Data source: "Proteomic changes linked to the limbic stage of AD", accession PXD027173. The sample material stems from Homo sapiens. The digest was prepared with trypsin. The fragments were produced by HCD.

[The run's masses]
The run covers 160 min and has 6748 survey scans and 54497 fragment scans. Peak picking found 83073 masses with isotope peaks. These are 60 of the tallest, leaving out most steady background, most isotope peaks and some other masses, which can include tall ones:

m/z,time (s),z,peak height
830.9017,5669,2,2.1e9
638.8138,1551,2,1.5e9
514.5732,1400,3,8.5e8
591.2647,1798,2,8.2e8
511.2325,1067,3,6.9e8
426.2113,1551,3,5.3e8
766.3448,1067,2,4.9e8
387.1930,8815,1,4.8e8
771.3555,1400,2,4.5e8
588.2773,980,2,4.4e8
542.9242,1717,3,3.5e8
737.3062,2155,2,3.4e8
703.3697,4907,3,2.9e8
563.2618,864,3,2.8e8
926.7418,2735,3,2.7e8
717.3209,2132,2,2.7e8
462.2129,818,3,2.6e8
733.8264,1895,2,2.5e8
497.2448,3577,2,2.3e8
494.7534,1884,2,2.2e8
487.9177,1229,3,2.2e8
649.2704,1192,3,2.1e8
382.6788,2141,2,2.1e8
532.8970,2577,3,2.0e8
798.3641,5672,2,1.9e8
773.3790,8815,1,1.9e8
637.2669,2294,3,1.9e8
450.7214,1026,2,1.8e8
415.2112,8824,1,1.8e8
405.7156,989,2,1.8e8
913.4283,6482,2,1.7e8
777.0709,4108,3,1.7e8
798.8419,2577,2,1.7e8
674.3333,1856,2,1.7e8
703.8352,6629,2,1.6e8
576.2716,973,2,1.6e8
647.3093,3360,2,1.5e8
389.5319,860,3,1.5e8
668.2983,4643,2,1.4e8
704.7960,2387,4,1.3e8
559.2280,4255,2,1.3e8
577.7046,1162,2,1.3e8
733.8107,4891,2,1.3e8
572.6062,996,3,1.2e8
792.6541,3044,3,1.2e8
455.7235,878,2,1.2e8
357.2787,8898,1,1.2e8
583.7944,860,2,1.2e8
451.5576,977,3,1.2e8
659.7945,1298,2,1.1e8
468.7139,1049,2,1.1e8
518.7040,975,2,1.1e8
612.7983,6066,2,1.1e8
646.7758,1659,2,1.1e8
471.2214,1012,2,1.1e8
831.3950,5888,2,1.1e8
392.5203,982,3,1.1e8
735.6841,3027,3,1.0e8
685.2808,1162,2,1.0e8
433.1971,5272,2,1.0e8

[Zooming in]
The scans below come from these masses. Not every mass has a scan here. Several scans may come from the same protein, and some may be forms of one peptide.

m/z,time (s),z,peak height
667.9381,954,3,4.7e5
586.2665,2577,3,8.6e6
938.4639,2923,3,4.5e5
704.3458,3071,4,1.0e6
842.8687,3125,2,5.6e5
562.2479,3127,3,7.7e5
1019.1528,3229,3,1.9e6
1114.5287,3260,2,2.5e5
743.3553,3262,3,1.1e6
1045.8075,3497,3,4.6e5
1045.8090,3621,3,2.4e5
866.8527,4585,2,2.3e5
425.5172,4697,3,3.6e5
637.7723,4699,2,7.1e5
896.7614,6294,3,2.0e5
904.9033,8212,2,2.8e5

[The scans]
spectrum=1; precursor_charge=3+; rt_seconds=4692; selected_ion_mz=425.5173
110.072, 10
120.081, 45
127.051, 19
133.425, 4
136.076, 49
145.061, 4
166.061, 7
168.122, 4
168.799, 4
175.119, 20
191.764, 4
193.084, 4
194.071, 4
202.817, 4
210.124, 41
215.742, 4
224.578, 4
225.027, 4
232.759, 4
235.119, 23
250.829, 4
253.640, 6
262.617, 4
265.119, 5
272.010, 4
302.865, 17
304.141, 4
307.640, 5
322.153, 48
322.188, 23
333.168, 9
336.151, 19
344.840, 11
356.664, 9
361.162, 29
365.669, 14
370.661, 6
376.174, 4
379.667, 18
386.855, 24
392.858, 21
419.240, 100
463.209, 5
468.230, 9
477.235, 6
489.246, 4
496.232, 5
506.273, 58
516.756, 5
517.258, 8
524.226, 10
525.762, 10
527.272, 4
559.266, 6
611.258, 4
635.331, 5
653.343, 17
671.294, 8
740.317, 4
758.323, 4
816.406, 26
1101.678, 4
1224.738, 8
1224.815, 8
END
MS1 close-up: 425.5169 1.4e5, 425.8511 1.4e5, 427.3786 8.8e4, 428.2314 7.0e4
Fragment ions:
- y1 +R, 175.119
- y2 +F, 322.188
- y3 +P, 419.240
- y3++, 210.124
- y4 +S, 506.273
- y4++, 253.640
- y5 +F, 653.343
- y6 +Y, 816.406
- y7++ +H, 477.235
- y8++ +P, 525.762
- b2 +GS[+79.9663], 225.027
- y4-NH3, 489.246
- y5-H2O, 635.331
- y7-H2O++, 468.230
- y8-H2O++, 516.756
- b2-H3PO4, 127.051
- b4-H3PO4, 361.162
- b5-H3PO4, 524.226
- b5-H3PO4++, 262.617
- b6-H3PO4, 671.294
- b6-H3PO4++, 336.151
- b7-H3PO4, 758.323
- b7-H3PO4++, 379.667
- p-H3PO4+++, 392.858
- internal PH, 235.119
- immonium H, 110.072
- immonium F, 120.081
- immonium Y, 136.076
Top hit: GS[+79.9663]PHYFSPFR
Confidence in the match: 99%

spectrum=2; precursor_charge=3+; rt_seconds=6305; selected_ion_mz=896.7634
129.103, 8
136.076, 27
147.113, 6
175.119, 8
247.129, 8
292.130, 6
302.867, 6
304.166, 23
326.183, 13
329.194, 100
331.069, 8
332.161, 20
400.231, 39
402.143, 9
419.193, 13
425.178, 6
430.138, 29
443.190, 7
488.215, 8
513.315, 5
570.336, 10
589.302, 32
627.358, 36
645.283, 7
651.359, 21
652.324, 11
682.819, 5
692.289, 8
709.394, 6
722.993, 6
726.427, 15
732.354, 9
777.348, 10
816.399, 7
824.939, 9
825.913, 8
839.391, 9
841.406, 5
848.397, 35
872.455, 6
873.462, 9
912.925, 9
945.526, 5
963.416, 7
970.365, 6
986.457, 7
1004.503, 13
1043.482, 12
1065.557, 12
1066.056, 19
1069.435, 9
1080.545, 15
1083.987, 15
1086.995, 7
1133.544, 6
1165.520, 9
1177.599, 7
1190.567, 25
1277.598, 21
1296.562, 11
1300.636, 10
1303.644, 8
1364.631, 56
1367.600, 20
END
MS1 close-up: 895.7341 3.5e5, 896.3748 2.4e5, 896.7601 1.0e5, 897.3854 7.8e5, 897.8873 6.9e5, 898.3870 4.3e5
Fragment ions:
- y1 +R, 175.119
- y3 +GP, 329.194
- y6 +PPQ, 651.359
- y6++, 326.183
- y11, 1080.545
- y12 +P, 1177.599
- y12++, 589.302
- b8, 645.283
- b10 +PV, 841.406
- y14-H3PO4, 1303.644
- y14-H3PO4++, 652.324
- y17-H3PO4++, 825.913
- y22-H3PO4++, 1065.557
- b6-H2O, 443.190
- y22-H3PO4++ M+1, 1066.056
Top hit: AGGTSSPSPVVFTVGS[+79.9663]PPSGSTPPQGPR
Confidence in the match: 85%

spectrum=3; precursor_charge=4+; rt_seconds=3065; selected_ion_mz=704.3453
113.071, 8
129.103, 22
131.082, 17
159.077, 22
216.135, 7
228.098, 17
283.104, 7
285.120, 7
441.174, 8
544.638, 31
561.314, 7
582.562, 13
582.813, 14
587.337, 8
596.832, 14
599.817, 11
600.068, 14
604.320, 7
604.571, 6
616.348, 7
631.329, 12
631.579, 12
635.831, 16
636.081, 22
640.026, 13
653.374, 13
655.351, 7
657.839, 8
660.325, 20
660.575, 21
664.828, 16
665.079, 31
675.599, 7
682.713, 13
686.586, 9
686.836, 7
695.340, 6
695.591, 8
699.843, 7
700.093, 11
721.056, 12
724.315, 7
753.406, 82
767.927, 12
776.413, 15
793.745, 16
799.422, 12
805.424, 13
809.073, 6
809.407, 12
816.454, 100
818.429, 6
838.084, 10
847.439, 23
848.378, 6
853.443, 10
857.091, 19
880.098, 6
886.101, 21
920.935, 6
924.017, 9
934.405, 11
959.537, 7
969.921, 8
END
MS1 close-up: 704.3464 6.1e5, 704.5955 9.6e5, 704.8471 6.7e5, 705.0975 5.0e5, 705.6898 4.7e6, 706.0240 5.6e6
Fragment ions:
- y6, 653.374
- y10++, 561.314
- y11++ +A, 596.832
- y15++, 767.927
- y16++ +P, 816.454
- y16+++, 544.638
- y17+++ +K, 587.337
- y18++ +S, 924.017
- y18+++, 616.348
- y19++ +A, 959.537
- y19+++, 640.026
- y20+++ +Q, 682.713
- y21+++ +N[+0.9840], 721.056
- y22+++ +P, 753.406
- y23+++ +S[+79.9663], 809.073
- y24+++ +S, 838.084
- y25+++ +G, 857.091
- y26+++ +S, 886.101
- y26++++, 664.828
- y27++++ +S, 686.586
- b2 +AS, 159.077
- b3-H2O, 228.098
- b4-H2O, 285.120
- a2, 131.082
- p-H2O++++, 699.843
- p-NH3++++, 700.093
- internal SK, 216.135
- y26++++ M+1, 665.079
- y27++++ M+1, 686.836
- y23+++ M+1, 809.407
Top hit: ASSGSS[+79.9663]PN[+0.9840]QASKPGATLASQPRPPVQGR
Confidence in the match: 65%
Alternative assignments: ASSGSS[+79.9663]PNQ[+0.9840]ASKPGATLASQPRPPVQGR 15%; ASSGSS[+79.9663]PNQASKPGATLASQPRPPVQGR with an M+1 precursor 5%
The extra dalton could be deamidation or an isotope peak.

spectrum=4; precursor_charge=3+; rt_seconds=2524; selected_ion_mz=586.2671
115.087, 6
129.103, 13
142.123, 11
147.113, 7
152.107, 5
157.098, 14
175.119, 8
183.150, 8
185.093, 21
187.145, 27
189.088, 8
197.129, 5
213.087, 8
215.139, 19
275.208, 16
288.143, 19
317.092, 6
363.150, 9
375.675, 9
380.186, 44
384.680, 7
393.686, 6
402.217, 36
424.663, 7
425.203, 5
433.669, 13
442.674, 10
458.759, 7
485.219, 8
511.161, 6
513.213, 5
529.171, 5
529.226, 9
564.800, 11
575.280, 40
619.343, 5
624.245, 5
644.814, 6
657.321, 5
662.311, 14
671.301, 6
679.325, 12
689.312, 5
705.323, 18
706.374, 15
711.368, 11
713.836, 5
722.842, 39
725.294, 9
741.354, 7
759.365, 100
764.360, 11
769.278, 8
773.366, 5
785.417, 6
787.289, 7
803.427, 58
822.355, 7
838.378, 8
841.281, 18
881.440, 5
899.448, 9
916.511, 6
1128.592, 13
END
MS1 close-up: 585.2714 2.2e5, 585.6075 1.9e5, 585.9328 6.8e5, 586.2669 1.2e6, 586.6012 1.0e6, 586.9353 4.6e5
Fragment ions:
- y1 +K, 147.113
- y2 +K, 275.208
- y5 +QTD, 619.343
- y6 +S, 706.374
- y7 +P, 803.427
- y7++, 402.217
- y8 +L, 916.511
- y8++, 458.759
- y10 +PD, 1128.592
- y10++, 564.800
- y11++ +C[+57.0215], 644.814
- y14++ +TSS[+79.9663], 822.355
- b2 +LT, 215.139
- b7, 841.281
- y1-H2O, 129.103
- y7-H2O, 785.417
- y12-H3PO4++, 679.325
- y13-H3PO4++, 722.842
- y14-H3PO4++, 773.366
- b2-H2O, 197.129
- a2, 187.145
- internal PSQTD, 529.226
- internal PSQTDK, 657.321
Top hit: LTSS[+79.9663]C[+57.0215]PDLPSQTDKK
Confidence in the match: 95%

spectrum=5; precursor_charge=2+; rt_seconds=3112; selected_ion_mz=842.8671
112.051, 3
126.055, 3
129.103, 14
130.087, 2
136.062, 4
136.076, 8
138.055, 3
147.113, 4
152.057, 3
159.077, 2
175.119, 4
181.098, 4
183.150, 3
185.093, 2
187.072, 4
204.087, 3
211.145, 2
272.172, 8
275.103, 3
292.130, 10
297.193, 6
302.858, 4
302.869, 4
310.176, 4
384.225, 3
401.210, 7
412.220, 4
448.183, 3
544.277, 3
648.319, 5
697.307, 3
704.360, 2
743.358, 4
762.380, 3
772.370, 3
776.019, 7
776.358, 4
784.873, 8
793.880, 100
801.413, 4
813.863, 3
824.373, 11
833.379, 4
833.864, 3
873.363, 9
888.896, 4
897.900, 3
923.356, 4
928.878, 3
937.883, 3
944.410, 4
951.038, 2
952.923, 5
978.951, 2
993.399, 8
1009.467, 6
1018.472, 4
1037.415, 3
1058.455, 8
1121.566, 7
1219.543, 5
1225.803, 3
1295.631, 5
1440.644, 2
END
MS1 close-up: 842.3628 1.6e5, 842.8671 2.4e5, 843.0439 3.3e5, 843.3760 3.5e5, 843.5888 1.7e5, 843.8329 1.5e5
Fragment ions:
- y1 +K, 147.113
- y2 +Y, 310.176
- y4 +SF, 544.277
- y7 +PDS[+79.9663], 923.356
- y10 +PAK, 1219.543
- y12++ +SS, 697.307
- b2 +YQ, 292.130
- b7, 762.380
- y1-H2O, 129.103
- y1-NH3, 130.087
- y10-H3PO4, 1121.566
- y12-H3PO4, 1295.631
- y12-H3PO4++, 648.319
- b2-NH3, 275.103
- b4-H2O, 448.183
- b13-H3PO4, 1440.644
- p-H3PO4++, 793.880
- p-H2O++, 833.864
- internal SP, 185.093
- internal PAK, 297.193
- internal SPAK, 384.225
- internal AKPD, 412.220
- immonium Y, 136.076
Top hit: YQSSPAKPDS[+79.9663]SFYK
Confidence in the match: 85%

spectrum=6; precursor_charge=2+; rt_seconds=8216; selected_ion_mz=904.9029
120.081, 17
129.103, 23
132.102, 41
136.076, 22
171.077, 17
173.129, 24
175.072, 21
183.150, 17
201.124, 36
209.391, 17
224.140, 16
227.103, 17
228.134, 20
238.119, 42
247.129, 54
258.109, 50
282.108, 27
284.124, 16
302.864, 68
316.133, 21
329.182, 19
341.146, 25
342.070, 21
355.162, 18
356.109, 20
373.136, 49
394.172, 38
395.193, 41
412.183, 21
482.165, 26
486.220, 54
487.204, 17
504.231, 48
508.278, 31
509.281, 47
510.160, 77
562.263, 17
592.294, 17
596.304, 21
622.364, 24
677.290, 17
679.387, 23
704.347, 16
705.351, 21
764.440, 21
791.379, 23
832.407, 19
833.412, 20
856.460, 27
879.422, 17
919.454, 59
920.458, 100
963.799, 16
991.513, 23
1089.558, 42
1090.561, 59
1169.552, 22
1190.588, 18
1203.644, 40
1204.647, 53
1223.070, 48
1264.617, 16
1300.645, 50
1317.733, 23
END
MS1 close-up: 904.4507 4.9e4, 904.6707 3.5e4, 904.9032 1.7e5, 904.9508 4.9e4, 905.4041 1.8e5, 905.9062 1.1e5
Fragment ions:
- y1 +L, 132.102
- y2 +D, 247.129
- y4 +QE, 504.231
- y6 +TV, 704.347
- y7 +Q, 832.407
- b2 +SS, 175.072
- b3 +S[+79.9663], 342.070
- b5 +PA, 510.160
- y4-H2O, 486.220
- y4-NH3, 487.204
- b4-H3PO4, 341.146
- b5-H3PO4, 412.183
- b10-H3PO4, 879.422
- a5, 482.165
- internal PAD, 284.124
- internal QTV, 329.182
- internal APAD, 355.162
- internal QED, 373.136
- internal PADIAQ, 596.304
- y7 M+1, 833.412
Top hit: SSS[+79.9663]PAPADIAQTVQEDL
Confidence in the match: 95%

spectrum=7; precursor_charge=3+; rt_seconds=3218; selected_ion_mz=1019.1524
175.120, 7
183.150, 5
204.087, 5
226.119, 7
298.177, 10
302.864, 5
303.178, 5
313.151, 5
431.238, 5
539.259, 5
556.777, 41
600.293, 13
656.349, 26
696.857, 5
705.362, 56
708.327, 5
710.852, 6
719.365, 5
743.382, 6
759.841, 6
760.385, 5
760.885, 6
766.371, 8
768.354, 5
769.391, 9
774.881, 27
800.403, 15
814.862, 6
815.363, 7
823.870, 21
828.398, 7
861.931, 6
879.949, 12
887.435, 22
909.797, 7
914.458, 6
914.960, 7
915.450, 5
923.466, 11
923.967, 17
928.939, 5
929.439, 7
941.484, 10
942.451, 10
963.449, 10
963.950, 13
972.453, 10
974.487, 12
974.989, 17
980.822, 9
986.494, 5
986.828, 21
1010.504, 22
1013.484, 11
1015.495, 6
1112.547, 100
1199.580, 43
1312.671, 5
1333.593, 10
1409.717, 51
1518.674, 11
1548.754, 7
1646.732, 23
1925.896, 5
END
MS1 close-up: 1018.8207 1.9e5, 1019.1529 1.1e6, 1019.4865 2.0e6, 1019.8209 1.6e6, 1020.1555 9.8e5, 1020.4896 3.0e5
Fragment ions:
- y1 +R, 175.120
- y2 +Q, 303.178
- y3 +Q, 431.238
- y5 +PQ, 656.349
- y6 +S, 743.382
- y7 +G, 800.403
- y8 +S, 887.435
- y9 +Q, 1015.495
- y10 +P, 1112.547
- y10++, 556.777
- y11 +S, 1199.580
- y11++, 600.293
- y12 +L, 1312.671
- y13 +P, 1409.717
- y13++, 705.362
- y14++ +Q, 769.391
- y16++ +GQ, 861.931
- y18++ +PQ, 974.487
- b8, 828.398
- b9 +L, 941.484
- b12 +S[+79.9663]PQ, 1333.593
- b14 +GQ, 1518.674
- b14++, 759.841
- b15 +Q, 1646.732
- b15++, 823.870
- b17++ +PL, 928.939
- b18++ +S, 972.453
- y14-H2O++, 760.385
- y14-NH3++, 760.885
- b9-H2O, 923.466
- b10-H3PO4, 1010.504
- b14-H3PO4++, 710.852
- b15-H3PO4, 1548.754
- b15-H3PO4++, 774.881
- b15-H2O++, 814.862
- b15-NH3++, 815.363
- b17-H3PO4++, 879.949
- b18-H2O, 1925.896
- b18-H2O++, 963.449
- b18-NH3++, 963.950
- p-H3PO4+++, 986.494
- p-NH3+++, 1013.484
- internal PQ, 226.119
- internal PLS, 298.177
- internal PSQ, 313.151
- internal PQGQQ, 539.259
- b17++ M+1, 929.439
- y18++ M+1, 974.989
Top hit: SGSPSQQRLS[+79.9663]PQGQQPLSPQSGSPQQQR
Confidence in the match: 98%

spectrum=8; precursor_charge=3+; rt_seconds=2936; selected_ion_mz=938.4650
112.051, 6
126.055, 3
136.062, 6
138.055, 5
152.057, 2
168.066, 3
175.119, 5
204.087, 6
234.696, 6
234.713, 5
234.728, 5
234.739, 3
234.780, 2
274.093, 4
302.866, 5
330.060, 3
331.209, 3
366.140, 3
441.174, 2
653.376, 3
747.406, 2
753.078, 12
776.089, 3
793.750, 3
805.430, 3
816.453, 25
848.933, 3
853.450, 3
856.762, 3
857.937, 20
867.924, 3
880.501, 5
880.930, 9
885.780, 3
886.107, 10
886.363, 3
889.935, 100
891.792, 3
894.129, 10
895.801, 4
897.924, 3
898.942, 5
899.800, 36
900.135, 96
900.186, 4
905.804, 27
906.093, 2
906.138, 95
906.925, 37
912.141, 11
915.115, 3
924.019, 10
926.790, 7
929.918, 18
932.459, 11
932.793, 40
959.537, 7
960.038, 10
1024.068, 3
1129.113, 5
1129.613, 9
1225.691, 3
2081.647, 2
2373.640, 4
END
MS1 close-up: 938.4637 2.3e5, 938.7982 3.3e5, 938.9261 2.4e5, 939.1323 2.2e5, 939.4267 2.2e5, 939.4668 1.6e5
Fragment ions:
- y1 +R, 175.119
- y6, 653.376
- y16++, 816.453
- y17++ +K, 880.501
- y18++ +S, 924.019
- y19++ +A, 959.537
- y22++ +PNQ, 1129.113
- y25+++ +GSS[+79.9663], 856.762
- p-H3PO4+++, 905.804
- p-H2O+++, 932.459
- p-NH3+++, 932.793
- y19++ M+1, 960.038
- y22++ M+1, 1129.613
Top hit: ASSGSS[+79.9663]PNQASKPGATLASQPRPPVQGR
Confidence in the match: 35%
Alternative assignments: ASSGS[+79.9663]SPNQASKPGATLASQPRPPVQGR 20%; AS[+79.9663]SGSSPNQASKPGATLASQPRPPVQGR 15%; ASS[+79.9663]GSSPNQASKPGATLASQPRPPVQGR 15%
The peaks do not settle the modification site.

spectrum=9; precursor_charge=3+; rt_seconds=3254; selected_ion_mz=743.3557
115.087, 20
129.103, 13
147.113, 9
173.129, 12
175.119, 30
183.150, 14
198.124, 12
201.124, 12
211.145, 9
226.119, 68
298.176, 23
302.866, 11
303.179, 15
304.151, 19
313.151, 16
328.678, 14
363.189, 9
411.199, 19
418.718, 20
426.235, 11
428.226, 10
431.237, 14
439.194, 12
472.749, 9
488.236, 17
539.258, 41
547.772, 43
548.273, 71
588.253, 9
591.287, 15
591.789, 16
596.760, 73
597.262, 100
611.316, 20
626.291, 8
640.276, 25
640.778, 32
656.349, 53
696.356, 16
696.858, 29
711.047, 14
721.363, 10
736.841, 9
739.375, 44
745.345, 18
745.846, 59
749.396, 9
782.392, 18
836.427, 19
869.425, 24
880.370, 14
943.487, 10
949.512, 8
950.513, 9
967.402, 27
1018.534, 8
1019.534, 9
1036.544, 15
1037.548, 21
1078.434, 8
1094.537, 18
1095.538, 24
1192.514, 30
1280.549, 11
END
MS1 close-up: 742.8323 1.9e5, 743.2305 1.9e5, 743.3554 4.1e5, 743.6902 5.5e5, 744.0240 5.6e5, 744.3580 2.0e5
Against scan 7, this peptide measures about 827.39 Da lighter. Shared peaks include scan 7's y1, y2, y3 and y5.
Fragment ions:
- y1 +R, 175.119
- y2 +Q, 303.179
- y3 +Q, 431.237
- y5 +PQ, 656.349
- y5++, 328.678
- y7 +GS[+79.9663], 880.370
- y8 +S, 967.402
- y10 +PQ, 1192.514
- y10++, 596.760
- y11++ +S, 640.276
- y13++ +PL, 745.345
- b2 +LS, 201.124
- b3 +P, 298.176
- b4 +Q, 426.235
- b6 +GQ, 611.316
- b7 +Q, 739.375
- b8 +P, 836.427
- b9 +L, 949.512
- b10 +S, 1036.544
- y6-H3PO4++, 363.189
- y7-H3PO4, 782.392
- y8-H3PO4, 869.425
- y9-NH3, 1078.434
- y10-H3PO4, 1094.537
- y10-H3PO4++, 547.772
- y11-H3PO4++, 591.287
- y13-H3PO4++, 696.356
- b7-H2O, 721.363
- b10-H2O, 1018.534
- a2, 173.129
- internal PL-CO, 183.150
- internal PQ-CO, 198.124
- internal PL, 211.145
- internal PQ, 226.119
- internal SPQ, 313.151
- internal PQGQ, 411.199
- internal PQGQQ, 539.258
- y11-H3PO4++ M+1, 591.789
- y10++ M+1, 597.262
- y11++ M+1, 640.778
- b9 M+1, 950.513
- b10-H2O M+1, 1019.534
- y10-H3PO4 M+1, 1095.538
Top hit: LSPQGQQPLSPQSGS[+79.9663]PQQQR
Confidence in the match: 99%

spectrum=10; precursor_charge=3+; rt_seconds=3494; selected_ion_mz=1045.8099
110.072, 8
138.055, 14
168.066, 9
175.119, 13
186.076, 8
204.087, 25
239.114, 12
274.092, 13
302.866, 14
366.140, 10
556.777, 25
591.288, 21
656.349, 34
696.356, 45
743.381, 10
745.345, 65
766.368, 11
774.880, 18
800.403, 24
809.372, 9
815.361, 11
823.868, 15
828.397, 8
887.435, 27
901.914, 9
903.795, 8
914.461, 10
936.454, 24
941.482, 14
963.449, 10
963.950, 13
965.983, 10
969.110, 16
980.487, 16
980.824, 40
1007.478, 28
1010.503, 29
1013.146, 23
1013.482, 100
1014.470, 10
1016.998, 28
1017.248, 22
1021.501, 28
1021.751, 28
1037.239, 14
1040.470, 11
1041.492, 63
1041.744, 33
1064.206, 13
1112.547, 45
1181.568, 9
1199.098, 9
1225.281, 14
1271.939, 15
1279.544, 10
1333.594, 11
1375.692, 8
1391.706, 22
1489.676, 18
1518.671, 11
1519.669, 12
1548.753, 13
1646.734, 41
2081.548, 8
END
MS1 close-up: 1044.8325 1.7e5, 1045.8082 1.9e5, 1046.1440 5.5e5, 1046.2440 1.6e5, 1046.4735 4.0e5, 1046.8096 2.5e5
Relative to scan 7, the neutral mass is about 79.97 Da heavier. Recurring here: scan 7's b15++, y1, y5, y6, y7, y8, y10 and y10++. Shifted by that mass, divided by the ion's charge: scan 7's y11 to 1279.544, y13 to 1489.676, y13++ to 745.345, y14++ to 809.372, y16++ to 901.914.
Fragment ions:
- y1 +R, 175.119
- y5, 656.349
- y6 +S, 743.381
- y7 +G, 800.403
- y8 +S, 887.435
- y10 +PQ, 1112.547
- y10++, 556.777
- y11 +S[+79.9663], 1279.544
- y13 +PL, 1489.676
- y13++, 745.345
- y14++ +Q, 809.372
- y16++ +GQ, 901.914
- y18++ +PQ, 1014.470
- b8, 828.397
- b9 +L, 941.482
- b12 +S[+79.9663]PQ, 1333.594
- b14 +GQ, 1518.671
- b15 +Q, 1646.734
- b15++, 823.868
- y11-H3PO4, 1181.568
- y11-H3PO4++, 591.288
- y13-H3PO4, 1391.706
- y13-H3PO4++, 696.356
- b10-H3PO4, 1010.503
- b15-H3PO4, 1548.753
- b15-H3PO4++, 774.880
- b15-NH3++, 815.361
- b18-H3PO4++, 963.449
- p-H3PO4+++, 1013.146
- b18-H3PO4++ M+1, 963.950
- b14 M+1, 1519.669
Top hit: SGSPSQQRLS[+79.9663]PQGQQPLS[+79.9663]PQSGSPQQQR
Confidence in the match: 90%

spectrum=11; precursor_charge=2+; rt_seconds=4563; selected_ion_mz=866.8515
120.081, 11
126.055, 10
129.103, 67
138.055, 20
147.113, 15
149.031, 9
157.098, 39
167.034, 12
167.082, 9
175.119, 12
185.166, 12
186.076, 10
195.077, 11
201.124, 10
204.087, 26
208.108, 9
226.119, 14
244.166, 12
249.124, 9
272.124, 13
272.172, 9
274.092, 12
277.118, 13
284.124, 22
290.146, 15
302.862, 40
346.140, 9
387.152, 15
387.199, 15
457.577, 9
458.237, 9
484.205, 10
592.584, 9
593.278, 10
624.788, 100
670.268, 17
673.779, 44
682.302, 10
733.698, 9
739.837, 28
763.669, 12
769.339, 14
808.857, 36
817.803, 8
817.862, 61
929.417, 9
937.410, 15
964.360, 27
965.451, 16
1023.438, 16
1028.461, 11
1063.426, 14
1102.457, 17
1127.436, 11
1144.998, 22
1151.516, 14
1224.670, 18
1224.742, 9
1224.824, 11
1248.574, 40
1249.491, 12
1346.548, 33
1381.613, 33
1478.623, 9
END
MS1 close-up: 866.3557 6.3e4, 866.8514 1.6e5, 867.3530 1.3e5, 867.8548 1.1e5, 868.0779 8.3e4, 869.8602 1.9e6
Fragment ions:
- y1 +K, 147.113
- y8, 964.360
- y9 +V, 1063.426
- y11 +GE, 1249.491
- y12 +P, 1346.548
- y12++, 673.779
- b2 +GV, 157.098
- b3 +D, 272.124
- b4 +D, 387.152
- b5 +P, 484.205
- b7 +GE, 670.268
- b8 +V, 769.339
- y4-H3PO4, 387.199
- y5-H3PO4, 458.237
- y9-H3PO4, 965.451
- y11-H3PO4, 1151.516
- y12-H3PO4, 1248.574
- y12-H3PO4++, 624.788
- y13-H3PO4++, 682.302
- y14-H3PO4, 1478.623
- a2, 129.103
- p-H3PO4++, 817.862
- internal VT, 201.124
- internal PGE, 284.124
- immonium F, 120.081
Top hit: GVDDPGEVTC[+57.0215]FAGS[+79.9663]NK
Confidence in the match: 98%

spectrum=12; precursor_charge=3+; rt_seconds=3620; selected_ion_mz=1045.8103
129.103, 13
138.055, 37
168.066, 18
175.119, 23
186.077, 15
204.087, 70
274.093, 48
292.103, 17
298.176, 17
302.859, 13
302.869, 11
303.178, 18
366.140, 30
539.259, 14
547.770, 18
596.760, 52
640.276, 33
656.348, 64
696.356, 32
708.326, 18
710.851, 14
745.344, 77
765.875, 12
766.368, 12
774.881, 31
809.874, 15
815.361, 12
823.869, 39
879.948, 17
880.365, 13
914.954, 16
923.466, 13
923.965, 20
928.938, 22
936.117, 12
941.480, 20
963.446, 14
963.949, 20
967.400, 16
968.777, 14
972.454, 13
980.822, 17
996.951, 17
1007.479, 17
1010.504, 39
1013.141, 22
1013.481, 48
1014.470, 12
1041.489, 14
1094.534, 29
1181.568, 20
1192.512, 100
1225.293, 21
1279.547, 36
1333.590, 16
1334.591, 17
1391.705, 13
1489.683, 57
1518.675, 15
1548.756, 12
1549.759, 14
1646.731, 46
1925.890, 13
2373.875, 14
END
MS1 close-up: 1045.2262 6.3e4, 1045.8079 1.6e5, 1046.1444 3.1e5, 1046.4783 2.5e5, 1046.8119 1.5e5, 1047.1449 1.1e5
Same precursor as scan 10, but 2 min later. A modification may sit on another residue here, which would move the fragments between the two sites. Shared peaks include scan 10's b15, b15++, y1, y5, y11, y13, y13++ and y18++.
Fragment ions:
- y1 +R, 175.119
- y2 +Q, 303.178
- y5 +PQQ, 656.348
- y7 +GS[+79.9663], 880.365
- y8 +S, 967.400
- y10 +PQ, 1192.512
- y10++, 596.760
- y11 +S, 1279.547
- y11++, 640.276
- y13 +PL, 1489.683
- y13++, 745.344
- y18++, 1014.470
- y25+++, 968.777
- b9, 941.480
- b12 +S[+79.9663]PQ, 1333.590
- b14 +GQ, 1518.675
- b15 +Q, 1646.731
- b15++, 823.869
- b17++ +PL, 928.938
- b18++ +S, 972.454
- y10-H3PO4, 1094.534
- y10-H3PO4++, 547.770
- y11-H3PO4, 1181.568
- y13-H3PO4, 1391.705
- y13-H3PO4++, 696.356
- b9-H2O, 923.466
- b10-H3PO4, 1010.504
- b14-H3PO4++, 710.851
- b15-H3PO4, 1548.756
- b15-H3PO4++, 774.881
- b15-NH3++, 815.361
- b17-H3PO4++, 879.948
- b18-H2O, 1925.890
- b18-H2O++, 963.446
- b18-NH3++, 963.949
- p-H3PO4+++, 1013.141
- internal PLS, 298.176
- internal PQGQQ, 539.259
- p-H3PO4+++ M+1, 1013.481
- b12 M+1, 1334.591
- b15-H3PO4 M+1, 1549.759
Top hit: SGSPSQQRLS[+79.9663]PQGQQPLSPQSGS[+79.9663]PQQQR
Confidence in the match: 80%

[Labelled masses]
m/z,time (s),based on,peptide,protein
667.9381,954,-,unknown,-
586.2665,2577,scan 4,LTSS[+79.9663]C[+57.0215]PDLPSQTDKK,STX17
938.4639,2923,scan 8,ASSGSS[+79.9663]PNQASKPGATLASQPRPPVQGR (site uncertain),SYN3
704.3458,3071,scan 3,ASSGSS[+79.9663]PN[+0.9840]QASKPGATLASQPRPPVQGR (uncertain),SYN3
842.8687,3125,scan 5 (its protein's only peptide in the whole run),YQSSPAKPDS[+79.9663]SFYK,SLC4A1 (rests on one peptide)
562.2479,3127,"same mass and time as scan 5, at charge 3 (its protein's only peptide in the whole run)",YQSSPAKPDS[+79.9663]SFYK,SLC4A1 (rests on one peptide)
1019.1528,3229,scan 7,SGSPSQQRLS[+79.9663]PQGQQPLSPQSGSPQQQR,SYN3
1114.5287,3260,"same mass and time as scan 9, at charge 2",LSPQGQQPLSPQSGS[+79.9663]PQQQR,SYN3
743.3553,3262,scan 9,LSPQGQQPLSPQSGS[+79.9663]PQQQR,SYN3
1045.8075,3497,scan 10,SGSPSQQRLS[+79.9663]PQGQQPLS[+79.9663]PQSGSPQQQR,SYN3
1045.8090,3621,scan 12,SGSPSQQRLS[+79.9663]PQGQQPLSPQSGS[+79.9663]PQQQR (uncertain),"SYN3, if the peptide is right"
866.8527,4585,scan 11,GVDDPGEVTC[+57.0215]FAGS[+79.9663]NK,FAT3
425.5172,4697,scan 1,GS[+79.9663]PHYFSPFR,SRSF9
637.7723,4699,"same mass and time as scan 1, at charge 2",GS[+79.9663]PHYFSPFR,SRSF9
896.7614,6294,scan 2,AGGTSSPSPVVFTVGS[+79.9663]PPSGSTPPQGPR,ULK1
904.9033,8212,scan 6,SSS[+79.9663]PAPADIAQTVQEDL,G3BP1

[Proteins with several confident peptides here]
- Scans 3, 7, 8, 9 and 10: 3 peptides of Synapsin-3 (SYN3, O14994). These scans cover residues 453-480 and 490-517 of its 580 residues. Scan 12 may belong here too.